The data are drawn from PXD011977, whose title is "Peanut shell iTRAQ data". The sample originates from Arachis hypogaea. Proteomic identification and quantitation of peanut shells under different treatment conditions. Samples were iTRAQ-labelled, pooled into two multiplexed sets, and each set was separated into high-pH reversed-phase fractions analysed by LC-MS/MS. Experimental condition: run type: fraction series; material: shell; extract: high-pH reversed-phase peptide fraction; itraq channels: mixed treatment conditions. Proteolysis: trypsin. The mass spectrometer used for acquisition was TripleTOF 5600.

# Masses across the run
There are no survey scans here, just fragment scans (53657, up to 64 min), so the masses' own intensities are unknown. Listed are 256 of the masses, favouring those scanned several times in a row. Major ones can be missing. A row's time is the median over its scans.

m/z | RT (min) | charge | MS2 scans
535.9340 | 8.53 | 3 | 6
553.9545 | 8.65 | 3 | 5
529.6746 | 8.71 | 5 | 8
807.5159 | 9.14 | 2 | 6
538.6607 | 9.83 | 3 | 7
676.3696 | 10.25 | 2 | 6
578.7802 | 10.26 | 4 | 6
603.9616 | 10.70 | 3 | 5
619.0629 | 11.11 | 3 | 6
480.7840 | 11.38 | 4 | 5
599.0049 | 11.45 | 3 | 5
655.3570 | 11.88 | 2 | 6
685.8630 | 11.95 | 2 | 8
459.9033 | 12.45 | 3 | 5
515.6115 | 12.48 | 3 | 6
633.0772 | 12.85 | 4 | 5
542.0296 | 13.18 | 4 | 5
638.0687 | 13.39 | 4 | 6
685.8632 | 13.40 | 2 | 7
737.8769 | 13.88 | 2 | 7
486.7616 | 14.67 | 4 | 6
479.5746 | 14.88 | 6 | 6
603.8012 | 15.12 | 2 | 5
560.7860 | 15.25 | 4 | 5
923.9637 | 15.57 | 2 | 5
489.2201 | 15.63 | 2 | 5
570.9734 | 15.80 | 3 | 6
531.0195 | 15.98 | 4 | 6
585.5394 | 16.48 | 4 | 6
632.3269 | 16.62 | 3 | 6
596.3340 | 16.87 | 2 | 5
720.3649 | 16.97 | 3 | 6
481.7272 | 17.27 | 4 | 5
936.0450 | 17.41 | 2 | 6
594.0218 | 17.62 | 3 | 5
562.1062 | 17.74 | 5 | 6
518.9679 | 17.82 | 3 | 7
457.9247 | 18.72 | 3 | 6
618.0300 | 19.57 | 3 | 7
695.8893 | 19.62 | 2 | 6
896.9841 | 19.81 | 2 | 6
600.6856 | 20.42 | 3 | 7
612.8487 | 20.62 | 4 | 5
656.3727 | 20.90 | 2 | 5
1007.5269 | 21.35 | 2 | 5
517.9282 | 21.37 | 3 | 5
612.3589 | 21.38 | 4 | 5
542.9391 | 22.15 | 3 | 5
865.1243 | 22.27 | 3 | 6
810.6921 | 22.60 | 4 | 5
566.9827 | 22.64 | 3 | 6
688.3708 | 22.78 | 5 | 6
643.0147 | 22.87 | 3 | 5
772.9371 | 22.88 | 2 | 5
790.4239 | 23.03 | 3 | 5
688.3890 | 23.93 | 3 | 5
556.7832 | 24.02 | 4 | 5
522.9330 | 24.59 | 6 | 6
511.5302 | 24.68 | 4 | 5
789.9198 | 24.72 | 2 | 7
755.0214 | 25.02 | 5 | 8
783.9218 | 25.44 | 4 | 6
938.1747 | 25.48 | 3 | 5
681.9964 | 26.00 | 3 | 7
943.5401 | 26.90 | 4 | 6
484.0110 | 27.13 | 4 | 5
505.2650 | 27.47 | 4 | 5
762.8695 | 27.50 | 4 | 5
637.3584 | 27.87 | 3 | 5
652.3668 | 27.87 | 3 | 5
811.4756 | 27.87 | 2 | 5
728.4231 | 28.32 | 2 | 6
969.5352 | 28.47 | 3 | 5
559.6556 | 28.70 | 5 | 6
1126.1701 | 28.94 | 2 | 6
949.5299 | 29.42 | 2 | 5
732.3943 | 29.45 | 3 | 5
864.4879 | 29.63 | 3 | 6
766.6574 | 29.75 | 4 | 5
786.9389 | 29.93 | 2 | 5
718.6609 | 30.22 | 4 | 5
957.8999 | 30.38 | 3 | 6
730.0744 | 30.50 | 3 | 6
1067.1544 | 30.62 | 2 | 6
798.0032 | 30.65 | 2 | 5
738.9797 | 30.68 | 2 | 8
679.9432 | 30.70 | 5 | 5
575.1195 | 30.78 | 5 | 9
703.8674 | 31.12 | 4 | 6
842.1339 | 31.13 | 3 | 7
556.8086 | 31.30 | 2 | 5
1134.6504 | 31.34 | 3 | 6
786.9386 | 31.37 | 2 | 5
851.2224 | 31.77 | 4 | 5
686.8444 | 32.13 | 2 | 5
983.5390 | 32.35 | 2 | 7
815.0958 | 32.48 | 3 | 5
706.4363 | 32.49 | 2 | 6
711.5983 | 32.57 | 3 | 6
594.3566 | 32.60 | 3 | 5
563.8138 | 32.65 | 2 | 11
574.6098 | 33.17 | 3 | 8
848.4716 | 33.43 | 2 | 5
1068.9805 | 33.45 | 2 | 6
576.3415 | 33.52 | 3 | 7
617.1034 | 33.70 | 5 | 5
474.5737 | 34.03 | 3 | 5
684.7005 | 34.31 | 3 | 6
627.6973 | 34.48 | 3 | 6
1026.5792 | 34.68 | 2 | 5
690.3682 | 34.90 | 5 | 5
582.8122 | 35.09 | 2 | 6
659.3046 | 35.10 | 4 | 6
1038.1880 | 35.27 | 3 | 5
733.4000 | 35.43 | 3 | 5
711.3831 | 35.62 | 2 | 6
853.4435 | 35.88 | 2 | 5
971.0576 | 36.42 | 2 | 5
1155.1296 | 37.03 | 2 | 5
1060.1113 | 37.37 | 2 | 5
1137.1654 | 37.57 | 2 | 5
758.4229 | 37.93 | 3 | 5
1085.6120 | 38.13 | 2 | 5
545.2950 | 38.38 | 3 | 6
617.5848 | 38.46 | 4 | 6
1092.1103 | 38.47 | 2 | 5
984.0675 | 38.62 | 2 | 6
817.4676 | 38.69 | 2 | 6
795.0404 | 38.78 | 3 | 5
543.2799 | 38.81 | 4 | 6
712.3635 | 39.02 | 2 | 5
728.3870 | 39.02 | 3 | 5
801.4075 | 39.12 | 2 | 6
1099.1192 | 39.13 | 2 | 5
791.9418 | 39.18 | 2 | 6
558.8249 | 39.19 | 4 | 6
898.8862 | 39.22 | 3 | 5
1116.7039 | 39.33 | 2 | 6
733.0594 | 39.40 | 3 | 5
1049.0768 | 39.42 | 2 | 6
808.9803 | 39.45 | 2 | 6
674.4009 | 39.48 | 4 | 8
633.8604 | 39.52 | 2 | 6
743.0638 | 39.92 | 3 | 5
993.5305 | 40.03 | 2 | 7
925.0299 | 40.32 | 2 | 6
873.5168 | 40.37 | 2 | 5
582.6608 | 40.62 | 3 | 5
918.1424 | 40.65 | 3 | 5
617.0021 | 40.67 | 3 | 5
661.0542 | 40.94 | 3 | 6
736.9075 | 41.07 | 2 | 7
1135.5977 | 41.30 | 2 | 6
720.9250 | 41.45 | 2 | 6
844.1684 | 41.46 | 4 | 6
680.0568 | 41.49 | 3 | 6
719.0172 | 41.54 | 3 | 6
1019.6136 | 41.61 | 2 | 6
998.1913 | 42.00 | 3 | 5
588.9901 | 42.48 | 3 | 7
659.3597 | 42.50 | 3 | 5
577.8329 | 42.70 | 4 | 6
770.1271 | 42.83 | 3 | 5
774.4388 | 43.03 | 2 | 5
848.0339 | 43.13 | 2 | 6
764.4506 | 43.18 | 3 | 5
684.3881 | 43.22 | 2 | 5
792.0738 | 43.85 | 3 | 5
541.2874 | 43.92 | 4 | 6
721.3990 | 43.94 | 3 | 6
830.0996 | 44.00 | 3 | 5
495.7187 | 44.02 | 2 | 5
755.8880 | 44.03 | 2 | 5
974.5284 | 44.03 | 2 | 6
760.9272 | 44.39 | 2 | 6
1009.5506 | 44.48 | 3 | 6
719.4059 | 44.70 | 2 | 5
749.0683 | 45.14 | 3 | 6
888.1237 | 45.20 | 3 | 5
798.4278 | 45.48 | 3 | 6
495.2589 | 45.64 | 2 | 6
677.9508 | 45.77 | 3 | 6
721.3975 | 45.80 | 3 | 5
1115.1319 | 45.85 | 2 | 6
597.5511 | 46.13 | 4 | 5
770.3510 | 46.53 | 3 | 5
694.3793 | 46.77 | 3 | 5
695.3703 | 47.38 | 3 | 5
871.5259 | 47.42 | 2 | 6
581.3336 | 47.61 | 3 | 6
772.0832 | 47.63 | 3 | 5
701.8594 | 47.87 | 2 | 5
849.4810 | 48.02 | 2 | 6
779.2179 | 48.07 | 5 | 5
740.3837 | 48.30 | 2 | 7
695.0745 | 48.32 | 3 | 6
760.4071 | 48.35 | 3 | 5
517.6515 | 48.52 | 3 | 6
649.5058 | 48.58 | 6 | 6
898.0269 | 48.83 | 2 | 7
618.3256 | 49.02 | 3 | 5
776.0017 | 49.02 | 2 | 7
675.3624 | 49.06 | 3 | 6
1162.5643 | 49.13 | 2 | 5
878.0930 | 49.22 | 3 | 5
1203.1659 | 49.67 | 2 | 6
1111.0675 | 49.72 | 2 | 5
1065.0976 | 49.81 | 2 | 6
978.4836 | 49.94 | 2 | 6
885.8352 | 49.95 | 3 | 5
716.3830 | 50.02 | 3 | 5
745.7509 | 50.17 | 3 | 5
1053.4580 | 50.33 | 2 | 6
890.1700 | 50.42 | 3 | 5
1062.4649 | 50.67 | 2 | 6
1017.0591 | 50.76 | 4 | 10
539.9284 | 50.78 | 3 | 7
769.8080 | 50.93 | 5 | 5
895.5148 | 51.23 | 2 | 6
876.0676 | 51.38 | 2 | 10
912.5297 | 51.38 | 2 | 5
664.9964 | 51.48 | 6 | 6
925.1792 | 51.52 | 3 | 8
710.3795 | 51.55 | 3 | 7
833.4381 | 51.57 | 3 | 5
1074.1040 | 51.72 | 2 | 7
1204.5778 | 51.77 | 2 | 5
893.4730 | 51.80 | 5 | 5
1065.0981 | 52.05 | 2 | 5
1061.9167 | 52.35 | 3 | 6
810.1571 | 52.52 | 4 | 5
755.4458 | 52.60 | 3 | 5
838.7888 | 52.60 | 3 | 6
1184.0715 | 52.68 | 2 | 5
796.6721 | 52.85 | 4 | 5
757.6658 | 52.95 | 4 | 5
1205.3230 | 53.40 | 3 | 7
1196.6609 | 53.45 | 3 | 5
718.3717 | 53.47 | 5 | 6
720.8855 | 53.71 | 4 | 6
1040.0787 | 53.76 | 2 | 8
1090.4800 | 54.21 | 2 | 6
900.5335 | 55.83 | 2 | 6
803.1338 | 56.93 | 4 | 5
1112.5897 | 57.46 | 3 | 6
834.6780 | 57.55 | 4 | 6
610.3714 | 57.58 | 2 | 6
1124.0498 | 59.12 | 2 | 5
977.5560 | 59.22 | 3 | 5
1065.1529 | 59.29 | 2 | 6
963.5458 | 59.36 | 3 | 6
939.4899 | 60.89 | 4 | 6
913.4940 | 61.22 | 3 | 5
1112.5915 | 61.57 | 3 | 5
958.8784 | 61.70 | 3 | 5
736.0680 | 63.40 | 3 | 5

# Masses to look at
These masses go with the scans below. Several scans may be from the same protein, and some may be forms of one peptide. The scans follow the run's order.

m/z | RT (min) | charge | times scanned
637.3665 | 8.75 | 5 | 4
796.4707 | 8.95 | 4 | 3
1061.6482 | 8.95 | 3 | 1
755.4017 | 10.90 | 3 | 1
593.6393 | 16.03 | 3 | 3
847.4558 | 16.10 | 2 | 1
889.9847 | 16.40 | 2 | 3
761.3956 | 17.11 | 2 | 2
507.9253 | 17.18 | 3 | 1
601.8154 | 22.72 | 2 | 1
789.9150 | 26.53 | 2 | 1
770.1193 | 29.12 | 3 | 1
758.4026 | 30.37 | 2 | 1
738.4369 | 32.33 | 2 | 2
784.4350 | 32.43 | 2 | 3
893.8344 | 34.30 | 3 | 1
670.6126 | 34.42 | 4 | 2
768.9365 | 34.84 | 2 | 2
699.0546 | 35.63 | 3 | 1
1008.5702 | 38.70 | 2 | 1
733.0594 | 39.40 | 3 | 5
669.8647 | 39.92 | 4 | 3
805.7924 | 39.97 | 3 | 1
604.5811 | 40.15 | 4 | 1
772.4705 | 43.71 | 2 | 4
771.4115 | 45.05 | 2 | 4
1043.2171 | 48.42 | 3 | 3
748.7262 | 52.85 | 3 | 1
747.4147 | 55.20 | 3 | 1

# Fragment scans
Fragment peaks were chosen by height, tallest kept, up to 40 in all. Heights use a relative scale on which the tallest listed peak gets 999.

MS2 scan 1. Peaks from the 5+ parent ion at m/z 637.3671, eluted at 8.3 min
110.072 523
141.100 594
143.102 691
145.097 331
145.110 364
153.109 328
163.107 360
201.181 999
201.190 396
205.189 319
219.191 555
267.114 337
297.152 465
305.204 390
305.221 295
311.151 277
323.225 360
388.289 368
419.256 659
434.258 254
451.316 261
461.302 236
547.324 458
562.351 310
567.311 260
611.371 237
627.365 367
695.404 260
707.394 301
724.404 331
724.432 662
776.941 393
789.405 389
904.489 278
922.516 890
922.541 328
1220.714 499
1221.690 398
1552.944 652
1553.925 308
Peptide call: [iTRAQ8plex]-GGQQNK[iTRAQ8plex]PAQLPTK[iTRAQ8plex]PTPPGQAVR
Posterior probability: 0.90
Other candidates: n/a
From: Hyaluronan/mRNA-binding protein domain-containing protein (Ahy_B04g073447, A0A444ZQE9)
Assignments:
627.365 y6
724.404 y7
922.516 y9
419.256 b2
547.324 b3
789.405 b5
611.371 b6^2
695.404 b8^2
707.394 y7-NH3
904.489 y9-H2O

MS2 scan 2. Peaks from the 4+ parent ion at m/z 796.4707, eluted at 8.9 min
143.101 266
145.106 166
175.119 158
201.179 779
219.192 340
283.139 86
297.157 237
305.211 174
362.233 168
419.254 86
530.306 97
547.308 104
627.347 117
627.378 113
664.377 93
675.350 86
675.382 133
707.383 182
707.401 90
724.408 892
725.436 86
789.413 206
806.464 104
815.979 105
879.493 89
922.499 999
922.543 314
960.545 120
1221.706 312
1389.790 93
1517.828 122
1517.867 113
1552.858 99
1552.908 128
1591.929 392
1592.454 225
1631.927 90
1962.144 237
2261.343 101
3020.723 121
Same neutral mass as scan 1, at another charge. Shared peaks include that scan's b2, b5, y7 and y9.
Peptide call: [iTRAQ8plex]-GGQQNK[iTRAQ8plex]PAQLPTK[iTRAQ8plex]PTPPGQAVR
Posterior probability: 0.99
Other candidates: n/a
From: Hyaluronan/mRNA-binding protein domain-containing protein (Ahy_B04g073447, A0A444ZQE9)
Assignments:
175.119 y1
530.306 y5
627.347 y6
724.408 y7
922.499 y9
1552.908 y12
1962.144 y16
362.233 b1
419.254 b2
547.308 b3
675.382 b4
789.413 b5
1221.706 b6
1389.790 b8
1517.867 b9
815.979 b10^2
2261.343 b13
707.383 y7-NH3
1591.929 precursor^2
283.139 int(PGQ)
297.157 int(PAQ)
305.211 whole tag

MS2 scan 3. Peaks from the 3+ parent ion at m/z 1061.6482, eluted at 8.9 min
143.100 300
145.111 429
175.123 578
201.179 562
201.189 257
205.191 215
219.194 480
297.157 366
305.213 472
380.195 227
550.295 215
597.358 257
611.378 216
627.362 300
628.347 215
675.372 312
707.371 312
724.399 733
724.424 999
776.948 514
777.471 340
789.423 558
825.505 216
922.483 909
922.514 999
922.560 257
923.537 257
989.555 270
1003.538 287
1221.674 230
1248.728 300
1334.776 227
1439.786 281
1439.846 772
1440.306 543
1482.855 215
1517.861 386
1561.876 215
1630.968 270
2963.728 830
The same neutral mass as scan 2, in a different charge state and at about the same time. Recurring here: that scan's b4, b5, b9, y6, y7 and y9.
Peptide call: [iTRAQ8plex]-GGQQNK[iTRAQ8plex]PAQLPTK[iTRAQ8plex]PTPPGQAVR
Posterior probability: 0.90
Other candidates: n/a
From: Hyaluronan/mRNA-binding protein domain-containing protein (Ahy_B04g073447, A0A444ZQE9)
Assignments:
627.362 y6
724.399 y7
922.514 y9
776.948 y12^2
675.372 b4
789.423 b5
1517.861 b9
1630.968 b10
707.371 y7-NH3
297.157 int(PAQ)
380.195 int(PPGQ)
550.295 int(PPGQAV)
305.213 whole tag

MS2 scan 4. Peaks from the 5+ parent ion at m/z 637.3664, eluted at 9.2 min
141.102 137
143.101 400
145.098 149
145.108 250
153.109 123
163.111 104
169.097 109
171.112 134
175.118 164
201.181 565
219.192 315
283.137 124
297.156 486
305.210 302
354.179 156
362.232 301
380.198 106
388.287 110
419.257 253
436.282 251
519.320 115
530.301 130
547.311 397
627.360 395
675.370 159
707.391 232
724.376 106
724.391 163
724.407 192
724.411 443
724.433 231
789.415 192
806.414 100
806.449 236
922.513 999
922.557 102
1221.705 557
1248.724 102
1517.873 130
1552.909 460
Same precursor as scan 1. Shared peaks include that scan's b2, b3, b5, y6, y7 and y9.
Peptide call: [iTRAQ8plex]-GGQQNK[iTRAQ8plex]PAQLPTK[iTRAQ8plex]PTPPGQAVR
Posterior probability: 0.99
Other candidates: n/a
From: Hyaluronan/mRNA-binding protein domain-containing protein (Ahy_B04g073447, A0A444ZQE9)
Assignments:
175.118 y1
530.301 y5
627.360 y6
724.411 y7
922.513 y9
1552.909 y12
362.232 b1
419.257 b2
547.311 b3
675.370 b4
789.415 b5
1221.705 b6
1517.873 b9
707.391 y7-NH3
519.320 a3
141.102 int(PA-CO)
169.097 int(PA)
171.112 int(AV)
283.137 int(PGQ)
297.156 int(PAQ)
354.179 int(PGQA)
305.210 whole tag

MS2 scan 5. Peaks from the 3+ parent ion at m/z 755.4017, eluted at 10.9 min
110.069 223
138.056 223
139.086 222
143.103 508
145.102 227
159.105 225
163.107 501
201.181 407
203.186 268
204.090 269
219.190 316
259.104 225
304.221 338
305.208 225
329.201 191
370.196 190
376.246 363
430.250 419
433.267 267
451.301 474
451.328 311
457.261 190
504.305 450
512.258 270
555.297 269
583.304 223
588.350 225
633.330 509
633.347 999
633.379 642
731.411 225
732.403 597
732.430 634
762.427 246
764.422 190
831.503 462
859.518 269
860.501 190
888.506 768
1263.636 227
Peptide call: [iTRAQ8plex]-AGAEVVGISSDDPSSHK[iTRAQ8plex]
Posterior probability: 0.99
Other candidates: n/a
From: Peroxiredoxin Q, chloroplastic (Ahy_B03g065230, A0A445A145)
Assignments:
762.427 y4
430.250 y5^2
1263.636 y9
376.246 b1
433.267 b2
504.305 b3
633.347 b4
732.430 b5
831.503 b6
888.506 b7
329.201 y3-H2O^2
110.069 imm(H)

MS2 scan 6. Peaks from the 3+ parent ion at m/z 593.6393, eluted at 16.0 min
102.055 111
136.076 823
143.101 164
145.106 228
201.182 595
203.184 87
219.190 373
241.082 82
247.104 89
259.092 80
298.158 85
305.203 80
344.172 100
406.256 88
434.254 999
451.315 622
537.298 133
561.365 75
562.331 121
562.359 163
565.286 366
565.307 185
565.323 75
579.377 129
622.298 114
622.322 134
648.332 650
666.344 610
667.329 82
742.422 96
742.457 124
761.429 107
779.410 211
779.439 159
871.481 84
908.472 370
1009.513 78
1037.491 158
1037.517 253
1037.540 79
Peptide call: [iTRAQ8plex]-EMTLEEYQK[iTRAQ8plex]
Posterior probability: 0.99
Other candidates: n/a
From: Hyaluronan/mRNA-binding protein domain-containing protein (Ahy_B04g073447, A0A444ZQE9)
Assignments:
451.315 y1
579.377 y2
871.481 y4
434.254 b1
565.286 b2
666.344 b3
779.439 b4
908.472 b5
1037.517 b6
561.365 y2-H2O
562.359 y2-NH3
648.332 b3-H2O
761.429 b4-H2O
406.256 a1
537.298 a2
1009.513 a6
241.082 int(EE-H2O)
259.092 int(EE)
102.055 imm(E)
136.076 imm(Y)

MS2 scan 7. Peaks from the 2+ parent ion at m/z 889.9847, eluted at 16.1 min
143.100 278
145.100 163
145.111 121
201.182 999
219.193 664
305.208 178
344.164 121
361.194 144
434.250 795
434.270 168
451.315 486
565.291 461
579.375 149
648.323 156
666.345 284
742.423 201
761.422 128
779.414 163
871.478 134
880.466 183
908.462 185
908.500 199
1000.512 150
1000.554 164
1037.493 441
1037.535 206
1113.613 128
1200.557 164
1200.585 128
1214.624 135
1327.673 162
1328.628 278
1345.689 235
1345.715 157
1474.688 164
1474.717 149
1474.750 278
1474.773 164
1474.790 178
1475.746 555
Same neutral mass as scan 6, at another charge and at about the same time. The peaks in common include that scan's b1, b2, b3, b5, y1, y2 and y4.
Peptide call: [iTRAQ8plex]-EMTLEEYQK[iTRAQ8plex]
Posterior probability: 0.99
Other candidates: n/a
From: Hyaluronan/mRNA-binding protein domain-containing protein (Ahy_B04g073447, A0A444ZQE9)
Assignments:
451.315 y1
579.375 y2
742.423 y3
871.478 y4
1000.512 y5
1113.613 y6
1345.689 y8
434.250 b1
565.291 b2
666.345 b3
779.414 b4
908.462 b5
1037.493 b6
1200.585 b7
1328.628 b8
1327.673 y8-H2O
648.323 b3-H2O
761.422 b4-H2O
880.466 a5
305.208 whole tag

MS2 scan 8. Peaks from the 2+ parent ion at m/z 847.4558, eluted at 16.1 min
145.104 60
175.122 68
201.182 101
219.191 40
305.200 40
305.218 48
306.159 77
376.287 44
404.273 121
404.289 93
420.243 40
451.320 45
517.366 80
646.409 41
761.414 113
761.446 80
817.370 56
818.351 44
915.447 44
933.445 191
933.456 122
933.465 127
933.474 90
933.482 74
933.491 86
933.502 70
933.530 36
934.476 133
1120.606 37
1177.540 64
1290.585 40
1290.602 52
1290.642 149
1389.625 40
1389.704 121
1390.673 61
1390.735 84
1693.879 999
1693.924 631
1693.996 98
Peptide call: [iTRAQ8plex]-VLEDPSSSSEALR
Posterior probability: 0.90
Other candidates: n/a
From: PCI domain-containing protein (Ahy_A10g048042, A0A445B439)
Assignments:
175.122 y1
933.465 y9
1177.540 y11
1290.602 y12
517.366 b2
646.409 b3
761.446 b4
915.447 y9-H2O
376.287 a1

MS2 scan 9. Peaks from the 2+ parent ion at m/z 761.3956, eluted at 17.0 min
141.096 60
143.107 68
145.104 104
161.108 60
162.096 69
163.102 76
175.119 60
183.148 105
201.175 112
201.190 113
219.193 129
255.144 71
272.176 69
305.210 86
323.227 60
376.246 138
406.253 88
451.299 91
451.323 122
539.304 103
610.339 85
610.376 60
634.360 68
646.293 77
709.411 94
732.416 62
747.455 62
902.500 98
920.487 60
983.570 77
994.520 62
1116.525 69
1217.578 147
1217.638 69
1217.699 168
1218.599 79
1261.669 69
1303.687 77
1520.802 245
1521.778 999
Peptide call: [iTRAQ8plex]-TLDIEMENPR
Posterior probability: 0.90
Other candidates: n/a
From: BSD domain-containing protein (Ahy_B04g069127, A0A444ZBT0)
Assignments:
175.119 y1
272.176 y2
646.293 y5
1116.525 y9
406.253 b1
634.360 b3
747.455 b4
255.144 y2-NH3
1521.778 precursor
305.210 whole tag

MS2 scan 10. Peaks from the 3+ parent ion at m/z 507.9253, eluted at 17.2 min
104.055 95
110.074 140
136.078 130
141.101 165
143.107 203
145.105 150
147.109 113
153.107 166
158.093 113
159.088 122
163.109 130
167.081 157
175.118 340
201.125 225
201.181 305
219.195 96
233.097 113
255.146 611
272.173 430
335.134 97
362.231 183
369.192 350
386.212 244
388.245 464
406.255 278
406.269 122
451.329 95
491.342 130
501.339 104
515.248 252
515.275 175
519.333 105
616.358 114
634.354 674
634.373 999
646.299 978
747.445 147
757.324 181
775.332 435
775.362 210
Same neutral mass as scan 9, in a different charge state and at about the same time. Shared peaks include scan 9's b1, b3, b4, y1, y2 and y5.
Peptide call: [iTRAQ8plex]-TLDIEMENPR
Posterior probability: 0.99
Other candidates: n/a
From: BSD domain-containing protein (Ahy_B04g069127, A0A444ZBT0)
Assignments:
175.118 y1
272.173 y2
386.212 y3
515.248 y4
646.299 y5
775.332 y6
406.255 b1
519.333 b2
634.373 b3
747.445 b4
158.093 y1-NH3
255.146 y2-NH3
369.192 y3-NH3
757.324 y6-H2O
501.339 b2-H2O
616.358 b3-H2O
491.342 a2
104.055 imm(M)

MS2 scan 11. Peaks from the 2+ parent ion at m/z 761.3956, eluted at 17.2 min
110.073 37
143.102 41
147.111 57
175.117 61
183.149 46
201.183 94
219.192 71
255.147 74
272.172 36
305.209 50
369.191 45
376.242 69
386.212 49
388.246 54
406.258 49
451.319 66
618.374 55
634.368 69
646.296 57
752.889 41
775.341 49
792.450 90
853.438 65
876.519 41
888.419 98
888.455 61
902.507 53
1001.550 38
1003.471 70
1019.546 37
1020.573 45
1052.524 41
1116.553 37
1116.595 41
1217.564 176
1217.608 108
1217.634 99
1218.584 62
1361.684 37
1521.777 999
The same precursor as scan 9 and at about the same time. Shared peaks include scan 9's b1, b3, y1, y2 and y5.
Peptide call: [iTRAQ8plex]-TLDIEMENPR
Posterior probability: 0.99
Other candidates: n/a
From: BSD domain-containing protein (Ahy_B04g069127, A0A444ZBT0)
Assignments:
175.117 y1
272.172 y2
386.212 y3
646.296 y5
775.341 y6
888.419 y7
1116.553 y9
406.258 b1
634.368 b3
255.147 y2-NH3
369.191 y3-NH3
752.889 precursor-NH3^2
1521.777 precursor
305.209 whole tag

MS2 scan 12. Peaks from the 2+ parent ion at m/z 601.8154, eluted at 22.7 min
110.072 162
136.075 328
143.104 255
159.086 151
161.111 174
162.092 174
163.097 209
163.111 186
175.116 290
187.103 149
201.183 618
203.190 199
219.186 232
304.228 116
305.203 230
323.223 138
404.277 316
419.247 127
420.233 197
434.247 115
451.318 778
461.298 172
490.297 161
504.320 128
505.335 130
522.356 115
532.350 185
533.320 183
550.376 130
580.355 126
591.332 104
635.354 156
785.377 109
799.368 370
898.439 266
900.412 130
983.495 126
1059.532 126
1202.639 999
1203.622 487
Peptide call: [iTRAQ8plex]-VGAFSFDR
Posterior probability: 0.65
Other candidates: n/a
From: AIG1-type G domain-containing protein (Ahy_A02g007260, A0A445EC73), if the peptide is right
Assignments:
175.116 y1
799.368 y7
404.277 b1
461.298 b2
1202.639 precursor

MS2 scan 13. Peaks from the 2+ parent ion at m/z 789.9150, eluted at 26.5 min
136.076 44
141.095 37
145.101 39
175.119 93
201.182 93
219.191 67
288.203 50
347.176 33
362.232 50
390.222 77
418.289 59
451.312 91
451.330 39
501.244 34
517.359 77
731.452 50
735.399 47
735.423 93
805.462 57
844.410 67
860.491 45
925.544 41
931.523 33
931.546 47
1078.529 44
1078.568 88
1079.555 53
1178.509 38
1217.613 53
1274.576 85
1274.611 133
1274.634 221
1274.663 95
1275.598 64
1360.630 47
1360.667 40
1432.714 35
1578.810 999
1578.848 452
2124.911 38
Peptide call: [iTRAQ8plex]-GGYFDNYGIIR
Posterior probability: 0.90
Other candidates: n/a
From: Glucose-6-phosphate 1-dehydrogenase (Ahy_A04g017237, A0A445DAE4)
Assignments:
175.119 y1
288.203 y2
735.423 y6
1217.613 y10
362.232 b1
844.410 b5
1274.611 b9-NH3
136.076 imm(Y)

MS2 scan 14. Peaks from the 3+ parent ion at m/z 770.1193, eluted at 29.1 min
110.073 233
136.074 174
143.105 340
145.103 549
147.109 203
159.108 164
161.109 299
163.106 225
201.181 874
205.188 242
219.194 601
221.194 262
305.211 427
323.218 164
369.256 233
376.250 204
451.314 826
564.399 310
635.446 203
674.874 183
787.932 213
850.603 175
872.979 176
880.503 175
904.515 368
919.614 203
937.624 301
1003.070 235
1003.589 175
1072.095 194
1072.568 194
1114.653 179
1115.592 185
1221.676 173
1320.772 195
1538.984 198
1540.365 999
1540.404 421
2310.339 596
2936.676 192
Peptide call: [iTRAQ8plex]-ASGLRDPLFSPEVALK[iTRAQ8plex]
Posterior probability: 0.99
Other candidates: n/a
From: BSD domain-containing protein (Ahy_B04g069127, A0A444ZBT0)
Assignments:
451.314 y1
564.399 y2
635.446 y3
376.250 b1
904.515 b6
1114.653 b8
674.874 b10^2
787.932 b12^2
872.979 b14^2
305.211 whole tag

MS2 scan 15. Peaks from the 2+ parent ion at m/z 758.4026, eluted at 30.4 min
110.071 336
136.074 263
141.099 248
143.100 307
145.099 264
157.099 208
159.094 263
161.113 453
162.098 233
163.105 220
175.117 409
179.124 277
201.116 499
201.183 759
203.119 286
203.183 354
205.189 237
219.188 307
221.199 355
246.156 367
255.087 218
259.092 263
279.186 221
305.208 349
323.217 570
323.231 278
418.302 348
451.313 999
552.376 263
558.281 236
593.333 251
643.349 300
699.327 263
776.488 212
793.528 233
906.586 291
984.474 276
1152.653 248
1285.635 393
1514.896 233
Peptide call: [iTRAQ8plex]-LNIETHEEAR
Posterior probability: 0.60
Other candidates: n/a
From: MULE transposase domain-containing protein (Ahy_B09g098353, A0A444XR53), if the peptide is right
Assignments:
175.117 y1
246.156 y2
984.474 y8
418.302 b1
110.071 imm(H)

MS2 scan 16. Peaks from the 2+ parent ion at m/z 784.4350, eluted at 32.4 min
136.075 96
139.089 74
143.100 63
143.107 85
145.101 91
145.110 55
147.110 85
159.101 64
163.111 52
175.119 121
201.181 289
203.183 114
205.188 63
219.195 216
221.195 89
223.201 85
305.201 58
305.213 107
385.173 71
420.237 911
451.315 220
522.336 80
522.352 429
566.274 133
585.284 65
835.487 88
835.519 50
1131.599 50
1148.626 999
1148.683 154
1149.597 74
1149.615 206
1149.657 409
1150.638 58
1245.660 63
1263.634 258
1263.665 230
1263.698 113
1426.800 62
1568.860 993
Peptide call: [iTRAQ8plex]-DPSEAISILYR
Posterior probability: 0.90
Other candidates: n/a
From: PCI domain-containing protein (Ahy_A10g048042, A0A445B439)
Assignments:
175.119 y1
835.519 y7
1148.626 y10
420.237 b1
1131.599 y10-NH3
385.173 int(PSEA)
585.284 int(PSEAIS)
136.075 imm(Y)
305.213 whole tag

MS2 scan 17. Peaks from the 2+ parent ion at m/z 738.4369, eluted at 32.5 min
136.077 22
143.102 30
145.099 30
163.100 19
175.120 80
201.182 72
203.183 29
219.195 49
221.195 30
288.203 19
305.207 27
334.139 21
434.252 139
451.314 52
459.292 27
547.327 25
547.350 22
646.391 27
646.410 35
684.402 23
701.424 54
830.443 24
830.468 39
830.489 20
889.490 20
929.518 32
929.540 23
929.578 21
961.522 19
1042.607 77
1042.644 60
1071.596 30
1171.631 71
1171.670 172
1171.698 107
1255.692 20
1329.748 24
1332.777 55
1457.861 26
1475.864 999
Peptide call: [iTRAQ8plex]-ELVENLSVLR
Posterior probability: 0.99
Other candidates: n/a
From: Glucose-6-phosphate 1-dehydrogenase (Ahy_A04g017237, A0A445DAE4)
Assignments:
175.120 y1
288.203 y2
701.424 y6
830.468 y7
929.540 y8
1042.644 y9
434.252 b1
547.350 b2
646.410 b3
889.490 b5
684.402 y6-NH3
1071.596 b7-H2O
1171.670 b8-NH3
1475.864 precursor

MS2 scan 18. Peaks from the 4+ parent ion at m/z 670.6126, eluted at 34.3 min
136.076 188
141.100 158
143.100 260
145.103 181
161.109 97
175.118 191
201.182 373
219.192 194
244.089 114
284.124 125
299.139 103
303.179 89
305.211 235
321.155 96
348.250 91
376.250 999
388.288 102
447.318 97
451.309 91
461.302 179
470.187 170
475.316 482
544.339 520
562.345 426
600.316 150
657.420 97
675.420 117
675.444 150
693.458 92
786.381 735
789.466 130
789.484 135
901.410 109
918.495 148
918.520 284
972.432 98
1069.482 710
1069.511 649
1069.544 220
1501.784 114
Peptide call: [iTRAQ8plex]-AVSINEFLK[iTRAQ8plex]PADGEVYYR
Posterior probability: 0.99
Other candidates: n/a
From: Hyaluronan/mRNA-binding protein domain-containing protein (Ahy_B04g073447, A0A444ZQE9)
Assignments:
175.118 y1
600.316 y4
786.381 y6
901.410 y7
972.432 y8
1069.482 y9
1501.784 y10
376.250 b1
475.316 b2
562.345 b3
675.444 b4
789.484 b5
918.520 b6
321.155 y2-NH3
544.339 b3-H2O
657.420 b4-H2O
348.250 a1
447.318 a2
284.124 int(PAD)
470.187 int(PADGE)
693.458 int(FLK[iTRAQ8plex])
136.076 imm(Y)
305.211 whole tag

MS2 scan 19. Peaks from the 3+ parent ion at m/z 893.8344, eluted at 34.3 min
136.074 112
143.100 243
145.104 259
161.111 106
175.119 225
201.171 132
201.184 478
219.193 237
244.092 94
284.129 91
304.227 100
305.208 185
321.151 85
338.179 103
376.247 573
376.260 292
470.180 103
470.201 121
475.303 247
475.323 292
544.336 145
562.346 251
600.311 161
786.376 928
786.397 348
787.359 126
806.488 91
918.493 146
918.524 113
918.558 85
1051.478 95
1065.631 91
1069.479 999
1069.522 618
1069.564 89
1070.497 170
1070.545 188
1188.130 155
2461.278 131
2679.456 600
Same neutral mass as scan 18, at another charge and at about the same time. The peaks in common include scan 18's b1, b2, b3, b6, y1, y4, y6 and y9.
Peptide call: [iTRAQ8plex]-AVSINEFLK[iTRAQ8plex]PADGEVYYR
Posterior probability: 0.99
Other candidates: n/a
From: Hyaluronan/mRNA-binding protein domain-containing protein (Ahy_B04g073447, A0A444ZQE9)
Assignments:
175.119 y1
338.179 y2
600.311 y4
786.376 y6
1069.479 y9
376.247 b1
475.323 b2
562.346 b3
918.524 b6
321.151 y2-NH3
1051.478 y9-H2O
544.336 b3-H2O
2679.456 precursor
244.092 int(NE)
136.074 imm(Y)
305.208 whole tag

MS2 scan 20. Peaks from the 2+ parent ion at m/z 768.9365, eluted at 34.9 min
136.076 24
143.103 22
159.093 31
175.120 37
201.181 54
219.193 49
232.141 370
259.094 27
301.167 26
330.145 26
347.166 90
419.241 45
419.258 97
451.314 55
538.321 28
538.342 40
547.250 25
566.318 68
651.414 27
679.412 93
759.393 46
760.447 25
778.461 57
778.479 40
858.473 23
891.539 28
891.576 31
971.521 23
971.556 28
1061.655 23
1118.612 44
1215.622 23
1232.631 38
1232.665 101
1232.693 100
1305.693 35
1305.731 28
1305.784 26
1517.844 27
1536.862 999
Peptide call: [iTRAQ8plex]-NFLVLVAEN[Deamidated]GR
Posterior probability: 0.99
Other candidates: n/a
From: ATP synthase subunit O (Ahy_B08g091148, A0A444Y1J4)
Assignments:
175.120 y1
232.141 y2
347.166 y3
547.250 y5
759.393 y7
858.473 y8
971.556 y9
1118.612 y10
419.258 b1
566.318 b2
679.412 b3
778.479 b4
891.576 b5
1061.655 b7
1305.731 b9
330.145 y3-NH3
538.321 a2
651.414 a3

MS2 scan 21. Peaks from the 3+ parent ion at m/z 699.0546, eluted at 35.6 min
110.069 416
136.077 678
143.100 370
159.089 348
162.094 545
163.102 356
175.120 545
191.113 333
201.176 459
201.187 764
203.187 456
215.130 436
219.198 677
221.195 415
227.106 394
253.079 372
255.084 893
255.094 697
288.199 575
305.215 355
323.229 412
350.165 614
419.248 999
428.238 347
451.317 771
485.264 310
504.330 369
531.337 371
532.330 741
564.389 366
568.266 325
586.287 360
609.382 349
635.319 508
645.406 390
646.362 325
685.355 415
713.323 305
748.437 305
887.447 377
Peptide call: [iTRAQ8plex]-NSELPEEVITDLK[iTRAQ8plex]
Posterior probability: 0.90
Other candidates: n/a
From: AIG1-type G domain-containing protein (Ahy_A02g007260, A0A445EC73)
Assignments:
451.317 y1
419.248 b1
635.319 b3
305.215 whole tag

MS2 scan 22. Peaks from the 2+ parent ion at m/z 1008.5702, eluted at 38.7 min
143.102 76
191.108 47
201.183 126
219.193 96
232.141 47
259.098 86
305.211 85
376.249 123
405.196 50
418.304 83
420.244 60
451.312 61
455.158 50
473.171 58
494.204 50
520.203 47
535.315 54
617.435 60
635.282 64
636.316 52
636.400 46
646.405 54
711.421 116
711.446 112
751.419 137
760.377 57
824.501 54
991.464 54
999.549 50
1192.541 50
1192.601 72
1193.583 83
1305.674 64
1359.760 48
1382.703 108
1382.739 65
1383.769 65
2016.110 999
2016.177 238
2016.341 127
Peptide call: [iTRAQ8plex]-AFLDYYDIPYK[iTRAQ8plex]
Posterior probability: 0.99
Other candidates: n/a
From: Prostaglandin E synthase 2 (Ahy_A07g034715, A0A445CCL8)
Assignments:
451.312 y1
711.446 y3
376.249 b1
636.400 b3
751.419 b4
1192.601 b7
1305.674 b8
999.549 precursor-H2O^2
305.211 whole tag

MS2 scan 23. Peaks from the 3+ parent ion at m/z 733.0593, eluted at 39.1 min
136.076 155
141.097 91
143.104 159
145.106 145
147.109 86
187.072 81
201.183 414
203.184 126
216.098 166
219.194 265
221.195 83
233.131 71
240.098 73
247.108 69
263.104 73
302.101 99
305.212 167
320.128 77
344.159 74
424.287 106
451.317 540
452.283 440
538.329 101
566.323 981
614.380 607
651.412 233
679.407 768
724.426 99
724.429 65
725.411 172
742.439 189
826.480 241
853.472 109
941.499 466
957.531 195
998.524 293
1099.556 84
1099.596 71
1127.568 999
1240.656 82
Peptide call: [iTRAQ8plex]-FNLFDGEISQQYK[iTRAQ8plex]
Posterior probability: 0.99
Other candidates: n/a
From: Bet v I/Major latex protein domain-containing protein (Ahy_A08g040489, A0A445C009)
Assignments:
451.317 y1
614.380 y2
742.439 y3
957.531 y5
452.283 b1
566.323 b2
679.407 b3
826.480 b4
941.499 b5
998.524 b6
1127.568 b7
1240.656 b8
724.429 y3-H2O
725.411 y3-NH3
853.472 y4-NH3
424.287 a1
538.329 a2
651.412 a3
187.072 int(GE)
216.098 int(SQ)
263.104 int(FD)
136.076 imm(Y)
305.212 whole tag

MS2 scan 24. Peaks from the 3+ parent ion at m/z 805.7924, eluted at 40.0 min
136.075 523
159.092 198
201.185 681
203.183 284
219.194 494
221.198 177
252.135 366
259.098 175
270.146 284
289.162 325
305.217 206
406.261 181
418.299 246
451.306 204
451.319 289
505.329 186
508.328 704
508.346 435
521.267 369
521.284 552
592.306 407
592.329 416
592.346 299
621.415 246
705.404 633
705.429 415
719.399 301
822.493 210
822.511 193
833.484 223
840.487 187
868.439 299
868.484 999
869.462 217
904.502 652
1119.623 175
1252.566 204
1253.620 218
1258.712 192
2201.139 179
Peptide call: [iTRAQ8plex]-TDAIYPATLETISNIGK[iTRAQ8plex]
Posterior probability: 0.99
Other candidates: n/a
From: PCI domain-containing protein (Ahy_A10g048042, A0A445B439)
Assignments:
451.319 y1
508.346 y2
621.415 y3
822.493 y5
406.261 b1
521.284 b2
592.329 b3
705.404 b4
868.484 b5
252.135 int(PAT-H2O)
270.146 int(PAT)
136.075 imm(Y)

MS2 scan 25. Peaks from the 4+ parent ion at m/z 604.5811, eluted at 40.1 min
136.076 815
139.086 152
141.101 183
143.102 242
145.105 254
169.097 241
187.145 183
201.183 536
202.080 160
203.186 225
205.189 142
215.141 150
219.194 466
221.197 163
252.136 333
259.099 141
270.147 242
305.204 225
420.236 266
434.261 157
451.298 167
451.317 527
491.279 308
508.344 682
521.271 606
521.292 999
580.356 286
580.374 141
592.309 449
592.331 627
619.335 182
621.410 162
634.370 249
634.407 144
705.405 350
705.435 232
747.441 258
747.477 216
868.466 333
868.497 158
The same neutral mass as scan 24, at another charge and at about the same time. The peaks in common include scan 24's b2, b3, b4, b5, y1 and y2.
Peptide call: [iTRAQ8plex]-TDAIYPATLETISNIGK[iTRAQ8plex]
Posterior probability: 0.90
Other candidates: n/a
From: PCI domain-containing protein (Ahy_A10g048042, A0A445B439)
Assignments:
451.317 y1
508.344 y2
521.292 b2
592.331 b3
705.405 b4
868.466 b5
252.136 int(PAT-H2O)
270.147 int(PAT)
136.076 imm(Y)

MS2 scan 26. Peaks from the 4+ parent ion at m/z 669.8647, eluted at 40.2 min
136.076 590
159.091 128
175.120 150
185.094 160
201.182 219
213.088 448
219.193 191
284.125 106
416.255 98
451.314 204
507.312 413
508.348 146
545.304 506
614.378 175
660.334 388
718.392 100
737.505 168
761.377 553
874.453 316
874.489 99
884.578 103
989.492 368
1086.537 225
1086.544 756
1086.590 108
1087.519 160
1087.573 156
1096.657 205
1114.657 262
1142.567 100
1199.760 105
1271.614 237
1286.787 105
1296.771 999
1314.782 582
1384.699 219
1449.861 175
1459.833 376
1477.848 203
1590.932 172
Peptide call: [iTRAQ8plex]-K[iTRAQ8plex]FETLSYLPDLTDEQLR
Posterior probability: 0.99
Other candidates: n/a
From: Ribulose bisphosphate carboxylase small subunit (rbcS, A0A075M506)
Assignments:
175.120 y1
416.255 y3
545.304 y4
660.334 y5
761.377 y6
874.453 y7
989.492 y8
1086.544 y9
737.505 b1
884.578 b2
507.312 b3^2
1114.657 b4
614.378 b5^2
1314.782 b6
1477.848 b7
1590.932 b8
1096.657 b4-H2O
1296.771 b6-H2O
1459.833 b7-H2O
1286.787 a6
1449.861 a7
213.088 int(PD)
136.076 imm(Y)

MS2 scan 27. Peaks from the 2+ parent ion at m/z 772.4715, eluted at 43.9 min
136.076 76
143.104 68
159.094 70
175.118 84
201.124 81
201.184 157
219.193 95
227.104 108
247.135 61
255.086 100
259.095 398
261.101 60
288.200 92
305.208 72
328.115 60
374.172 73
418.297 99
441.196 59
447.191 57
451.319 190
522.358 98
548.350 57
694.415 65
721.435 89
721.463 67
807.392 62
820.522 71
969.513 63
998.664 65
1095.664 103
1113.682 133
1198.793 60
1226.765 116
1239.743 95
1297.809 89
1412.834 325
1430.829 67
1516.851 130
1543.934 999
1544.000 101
Peptide call: [iTRAQ8plex]-LLREPISIADI
Posterior probability: 0.50
Other candidates: [iTRAQ8plex]-ILREPISIADI 0.50
From: ATP synthase subunit O (Ahy_B08g091148, A0A444Y1J4)
Assignments (top candidate):
418.297 b1
1113.682 b7
1226.765 b8
1297.809 b9
1412.834 b10
1095.664 b7-H2O
548.350 b7-H2O^2
1543.934 precursor

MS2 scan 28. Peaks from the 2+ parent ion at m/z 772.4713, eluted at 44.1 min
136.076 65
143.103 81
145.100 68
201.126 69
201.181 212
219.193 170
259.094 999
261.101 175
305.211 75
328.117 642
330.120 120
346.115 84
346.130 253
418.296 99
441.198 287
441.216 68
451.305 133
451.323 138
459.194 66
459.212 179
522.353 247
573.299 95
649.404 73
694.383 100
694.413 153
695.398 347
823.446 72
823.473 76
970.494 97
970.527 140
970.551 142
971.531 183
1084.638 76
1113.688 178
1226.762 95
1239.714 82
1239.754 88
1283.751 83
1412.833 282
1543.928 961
Peptide call: [iTRAQ8plex]-LLREPISIADI
Posterior probability: 0.45
Other candidates: [iTRAQ8plex]-ILREPISIADI 0.45
From: ATP synthase subunit O (Ahy_B08g091148, A0A444Y1J4)
Assignments (top candidate):
418.296 b1
1113.688 b7
1226.762 b8
649.404 b9^2
1412.833 b10
1543.928 precursor
305.211 whole tag

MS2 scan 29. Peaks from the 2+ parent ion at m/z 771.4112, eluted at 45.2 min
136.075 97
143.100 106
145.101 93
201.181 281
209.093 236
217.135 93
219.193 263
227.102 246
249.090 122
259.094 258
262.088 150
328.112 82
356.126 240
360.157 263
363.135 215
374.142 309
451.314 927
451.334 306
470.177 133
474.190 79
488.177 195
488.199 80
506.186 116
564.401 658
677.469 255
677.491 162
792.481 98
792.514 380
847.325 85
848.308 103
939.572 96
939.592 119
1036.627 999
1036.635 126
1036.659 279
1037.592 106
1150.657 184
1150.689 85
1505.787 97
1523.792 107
Peptide call: [Acetyl]-TTM[Oxidation]NPFDLLK[iTRAQ8plex]
Posterior probability: 0.99
Other candidates: n/a
From: Hyaluronan/mRNA-binding protein domain-containing protein (Ahy_B04g073447, A0A444ZQE9)
Assignments:
451.314 y1
564.401 y2
677.491 y3
792.514 y4
939.572 y5
1036.635 y6
1150.689 y7
506.186 b4
227.102 b2-H2O
374.142 b3-H2O
488.177 b4-H2O
847.325 b7-H2O
848.308 b7-NH3
360.157 int(PFD)
363.135 int(TM[Oxidation]N)

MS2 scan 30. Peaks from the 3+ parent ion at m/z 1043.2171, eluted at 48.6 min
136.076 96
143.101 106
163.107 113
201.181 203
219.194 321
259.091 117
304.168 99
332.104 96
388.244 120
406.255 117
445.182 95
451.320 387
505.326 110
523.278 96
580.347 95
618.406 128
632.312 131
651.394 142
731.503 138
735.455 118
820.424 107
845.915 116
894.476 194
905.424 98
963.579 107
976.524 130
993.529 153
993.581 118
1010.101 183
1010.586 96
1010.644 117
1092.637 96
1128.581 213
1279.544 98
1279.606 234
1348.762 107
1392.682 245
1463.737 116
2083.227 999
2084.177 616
Peptide call: [iTRAQ8plex]-GNWGTQSDEIAQVTDEVVNEAEK[iTRAQ8plex]
Posterior probability: 0.90
Other candidates: n/a
From: Hyaluronan/mRNA-binding protein domain-containing protein (Ahy_B04g073447, A0A444ZQE9)
Assignments:
451.320 y1
651.394 y3
894.476 y5
1092.637 y7
820.424 b5
1279.606 b9
1392.682 b10
976.524 y6-NH3

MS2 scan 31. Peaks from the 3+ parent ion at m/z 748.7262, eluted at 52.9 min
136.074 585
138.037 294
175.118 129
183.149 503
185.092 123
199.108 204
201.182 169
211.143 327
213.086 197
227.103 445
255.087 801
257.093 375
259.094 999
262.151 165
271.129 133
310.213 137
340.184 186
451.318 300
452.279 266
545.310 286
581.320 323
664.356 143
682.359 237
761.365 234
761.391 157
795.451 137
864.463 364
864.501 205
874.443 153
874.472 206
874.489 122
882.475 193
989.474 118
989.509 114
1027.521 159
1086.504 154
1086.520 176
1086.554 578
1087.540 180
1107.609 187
Against scan 26, the neutral mass is about 432.27 Da lighter. Recurring here: scan 26's y1, y4, y6, y7, y8 and y9.
Peptide call: [iTRAQ8plex]-FETLSYLPDLTDEQLR
Posterior probability: 0.99
Other candidates: n/a
From: Ribulose bisphosphate carboxylase small subunit (rbcS, A0A075M506)
Assignments:
175.118 y1
545.310 y4
761.391 y6
874.472 y7
989.474 y8
1086.554 y9
452.279 b1
581.320 b2
682.359 b3
795.451 b4
882.475 b5
664.356 b3-H2O
864.463 b5-H2O
1027.521 b6-H2O
136.074 imm(Y)

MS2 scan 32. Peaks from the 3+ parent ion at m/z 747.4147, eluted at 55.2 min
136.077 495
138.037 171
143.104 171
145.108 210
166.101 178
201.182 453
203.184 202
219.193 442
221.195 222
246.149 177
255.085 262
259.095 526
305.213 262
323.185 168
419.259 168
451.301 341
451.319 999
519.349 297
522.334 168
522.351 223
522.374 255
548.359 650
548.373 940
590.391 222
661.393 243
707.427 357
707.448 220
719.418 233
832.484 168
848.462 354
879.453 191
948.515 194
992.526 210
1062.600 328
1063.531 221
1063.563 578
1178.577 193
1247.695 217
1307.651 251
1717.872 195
Peptide call: [iTRAQ8plex]-TIAEC[Carbamidomethyl]LADELINAAK[iTRAQ8plex]
Posterior probability: 0.99
Other candidates: n/a
From: RING-type E3 ubiquitin transferase (Ahy_A06g026917, A0A445CM38)
Assignments:
451.319 y1
522.351 y2
707.427 y4
519.349 b2
590.391 b3
719.418 b4
879.453 b5
992.526 b6
1063.563 b7
1307.651 b9
305.213 whole tag

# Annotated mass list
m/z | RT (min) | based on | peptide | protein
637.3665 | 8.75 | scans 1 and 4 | [iTRAQ8plex]-GGQQNK[iTRAQ8plex]PAQLPTK[iTRAQ8plex]PTPPGQAVR | Hyaluronan/mRNA-binding protein domain-containing protein (A0A444ZQE9)
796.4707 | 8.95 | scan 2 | [iTRAQ8plex]-GGQQNK[iTRAQ8plex]PAQLPTK[iTRAQ8plex]PTPPGQAVR | Hyaluronan/mRNA-binding protein domain-containing protein (A0A444ZQE9)
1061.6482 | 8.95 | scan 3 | [iTRAQ8plex]-GGQQNK[iTRAQ8plex]PAQLPTK[iTRAQ8plex]PTPPGQAVR | Hyaluronan/mRNA-binding protein domain-containing protein (A0A444ZQE9)
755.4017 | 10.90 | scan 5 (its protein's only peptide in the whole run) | [iTRAQ8plex]-AGAEVVGISSDDPSSHK[iTRAQ8plex] | Peroxiredoxin Q, chloroplastic (A0A445A145) (rests on one peptide)
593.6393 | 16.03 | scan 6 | [iTRAQ8plex]-EMTLEEYQK[iTRAQ8plex] | Hyaluronan/mRNA-binding protein domain-containing protein (A0A444ZQE9)
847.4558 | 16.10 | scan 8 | [iTRAQ8plex]-VLEDPSSSSEALR | PCI domain-containing protein (A0A445B439)
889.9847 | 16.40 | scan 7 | [iTRAQ8plex]-EMTLEEYQK[iTRAQ8plex] | Hyaluronan/mRNA-binding protein domain-containing protein (A0A444ZQE9)
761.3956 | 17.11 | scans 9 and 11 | [iTRAQ8plex]-TLDIEMENPR | BSD domain-containing protein (A0A444ZBT0)
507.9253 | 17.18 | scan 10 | [iTRAQ8plex]-TLDIEMENPR | BSD domain-containing protein (A0A444ZBT0)
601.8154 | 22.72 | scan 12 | [iTRAQ8plex]-VGAFSFDR (uncertain) | AIG1-type G domain-containing protein (A0A445EC73), if the peptide is right
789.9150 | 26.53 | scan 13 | [iTRAQ8plex]-GGYFDNYGIIR | Glucose-6-phosphate 1-dehydrogenase (A0A445DAE4)
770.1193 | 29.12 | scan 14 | [iTRAQ8plex]-ASGLRDPLFSPEVALK[iTRAQ8plex] | BSD domain-containing protein (A0A444ZBT0)
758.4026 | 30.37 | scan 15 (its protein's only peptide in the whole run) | [iTRAQ8plex]-LNIETHEEAR (uncertain) | MULE transposase domain-containing protein (A0A444XR53), if the peptide is right (rests on one peptide)
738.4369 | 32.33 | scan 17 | [iTRAQ8plex]-ELVENLSVLR | Glucose-6-phosphate 1-dehydrogenase (A0A445DAE4)
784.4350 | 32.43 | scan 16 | [iTRAQ8plex]-DPSEAISILYR | PCI domain-containing protein (A0A445B439)
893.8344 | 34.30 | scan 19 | [iTRAQ8plex]-AVSINEFLK[iTRAQ8plex]PADGEVYYR | Hyaluronan/mRNA-binding protein domain-containing protein (A0A444ZQE9)
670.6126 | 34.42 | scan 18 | [iTRAQ8plex]-AVSINEFLK[iTRAQ8plex]PADGEVYYR | Hyaluronan/mRNA-binding protein domain-containing protein (A0A444ZQE9)
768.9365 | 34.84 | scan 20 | [iTRAQ8plex]-NFLVLVAEN[Deamidated]GR | ATP synthase subunit O (A0A444Y1J4)
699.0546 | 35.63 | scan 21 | [iTRAQ8plex]-NSELPEEVITDLK[iTRAQ8plex] | AIG1-type G domain-containing protein (A0A445EC73)
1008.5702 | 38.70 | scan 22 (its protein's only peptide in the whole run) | [iTRAQ8plex]-AFLDYYDIPYK[iTRAQ8plex] | Prostaglandin E synthase 2 (A0A445CCL8) (rests on one peptide)
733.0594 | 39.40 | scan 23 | [iTRAQ8plex]-FNLFDGEISQQYK[iTRAQ8plex] | Bet v I/Major latex protein domain-containing protein (A0A445C009)
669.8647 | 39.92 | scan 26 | [iTRAQ8plex]-K[iTRAQ8plex]FETLSYLPDLTDEQLR | rbcS
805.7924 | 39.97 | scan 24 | [iTRAQ8plex]-TDAIYPATLETISNIGK[iTRAQ8plex] | PCI domain-containing protein (A0A445B439)
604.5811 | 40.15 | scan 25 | [iTRAQ8plex]-TDAIYPATLETISNIGK[iTRAQ8plex] | PCI domain-containing protein (A0A445B439)
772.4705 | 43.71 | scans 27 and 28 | [iTRAQ8plex]-LLREPISIADI (I or L uncertain) | ATP synthase subunit O (A0A444Y1J4)
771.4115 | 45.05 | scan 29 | [Acetyl]-TTM[Oxidation]NPFDLLK[iTRAQ8plex] | Hyaluronan/mRNA-binding protein domain-containing protein (A0A444ZQE9)
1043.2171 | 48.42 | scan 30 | [iTRAQ8plex]-GNWGTQSDEIAQVTDEVVNEAEK[iTRAQ8plex] | Hyaluronan/mRNA-binding protein domain-containing protein (A0A444ZQE9)
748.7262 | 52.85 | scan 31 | [iTRAQ8plex]-FETLSYLPDLTDEQLR | rbcS
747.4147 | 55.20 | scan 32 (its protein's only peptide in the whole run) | [iTRAQ8plex]-TIAEC[Carbamidomethyl]LADELINAAK[iTRAQ8plex] | RING-type E3 ubiquitin transferase (A0A445CM38) (rests on one peptide)

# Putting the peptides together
- Scans 1, 2, 3, 4, 6, 7, 18, 19, 29 and 30: 5 peptides of Hyaluronan/mRNA-binding protein domain-containing protein (Ahy_B04g073447, A0A444ZQE9). These scans cover residues 2-11, 49-70, 184-206, 239-247 and 310-327 of its 364 residues.
- Scans 8, 16, 24 and 25: 3 peptides of PCI domain-containing protein (Ahy_A10g048042, A0A445B439). These scans cover residues 95-118 and 466-482 of its 496 residues.
- Scans 9, 10, 11 and 14: 2 peptides of BSD domain-containing protein (Ahy_B04g069127, A0A444ZBT0). These scans cover residues 334-343 and 440-455 of its 584 residues.
- Scans 13 and 17: 2 peptides of Glucose-6-phosphate 1-dehydrogenase (Ahy_A04g017237, A0A445DAE4). These scans cover residues 293-302 and 334-344 of its 603 residues.
- Scans 20, 27 and 28: 2 peptides of ATP synthase subunit O (Ahy_B08g091148, A0A444Y1J4). These scans cover residues 134-144 and 235-245 of its 245 residues.
- Scans 26 and 31: 2 peptides of Ribulose bisphosphate carboxylase small subunit (rbcS, A0A075M506). These scans cover residues 62-78 of its 160 residues.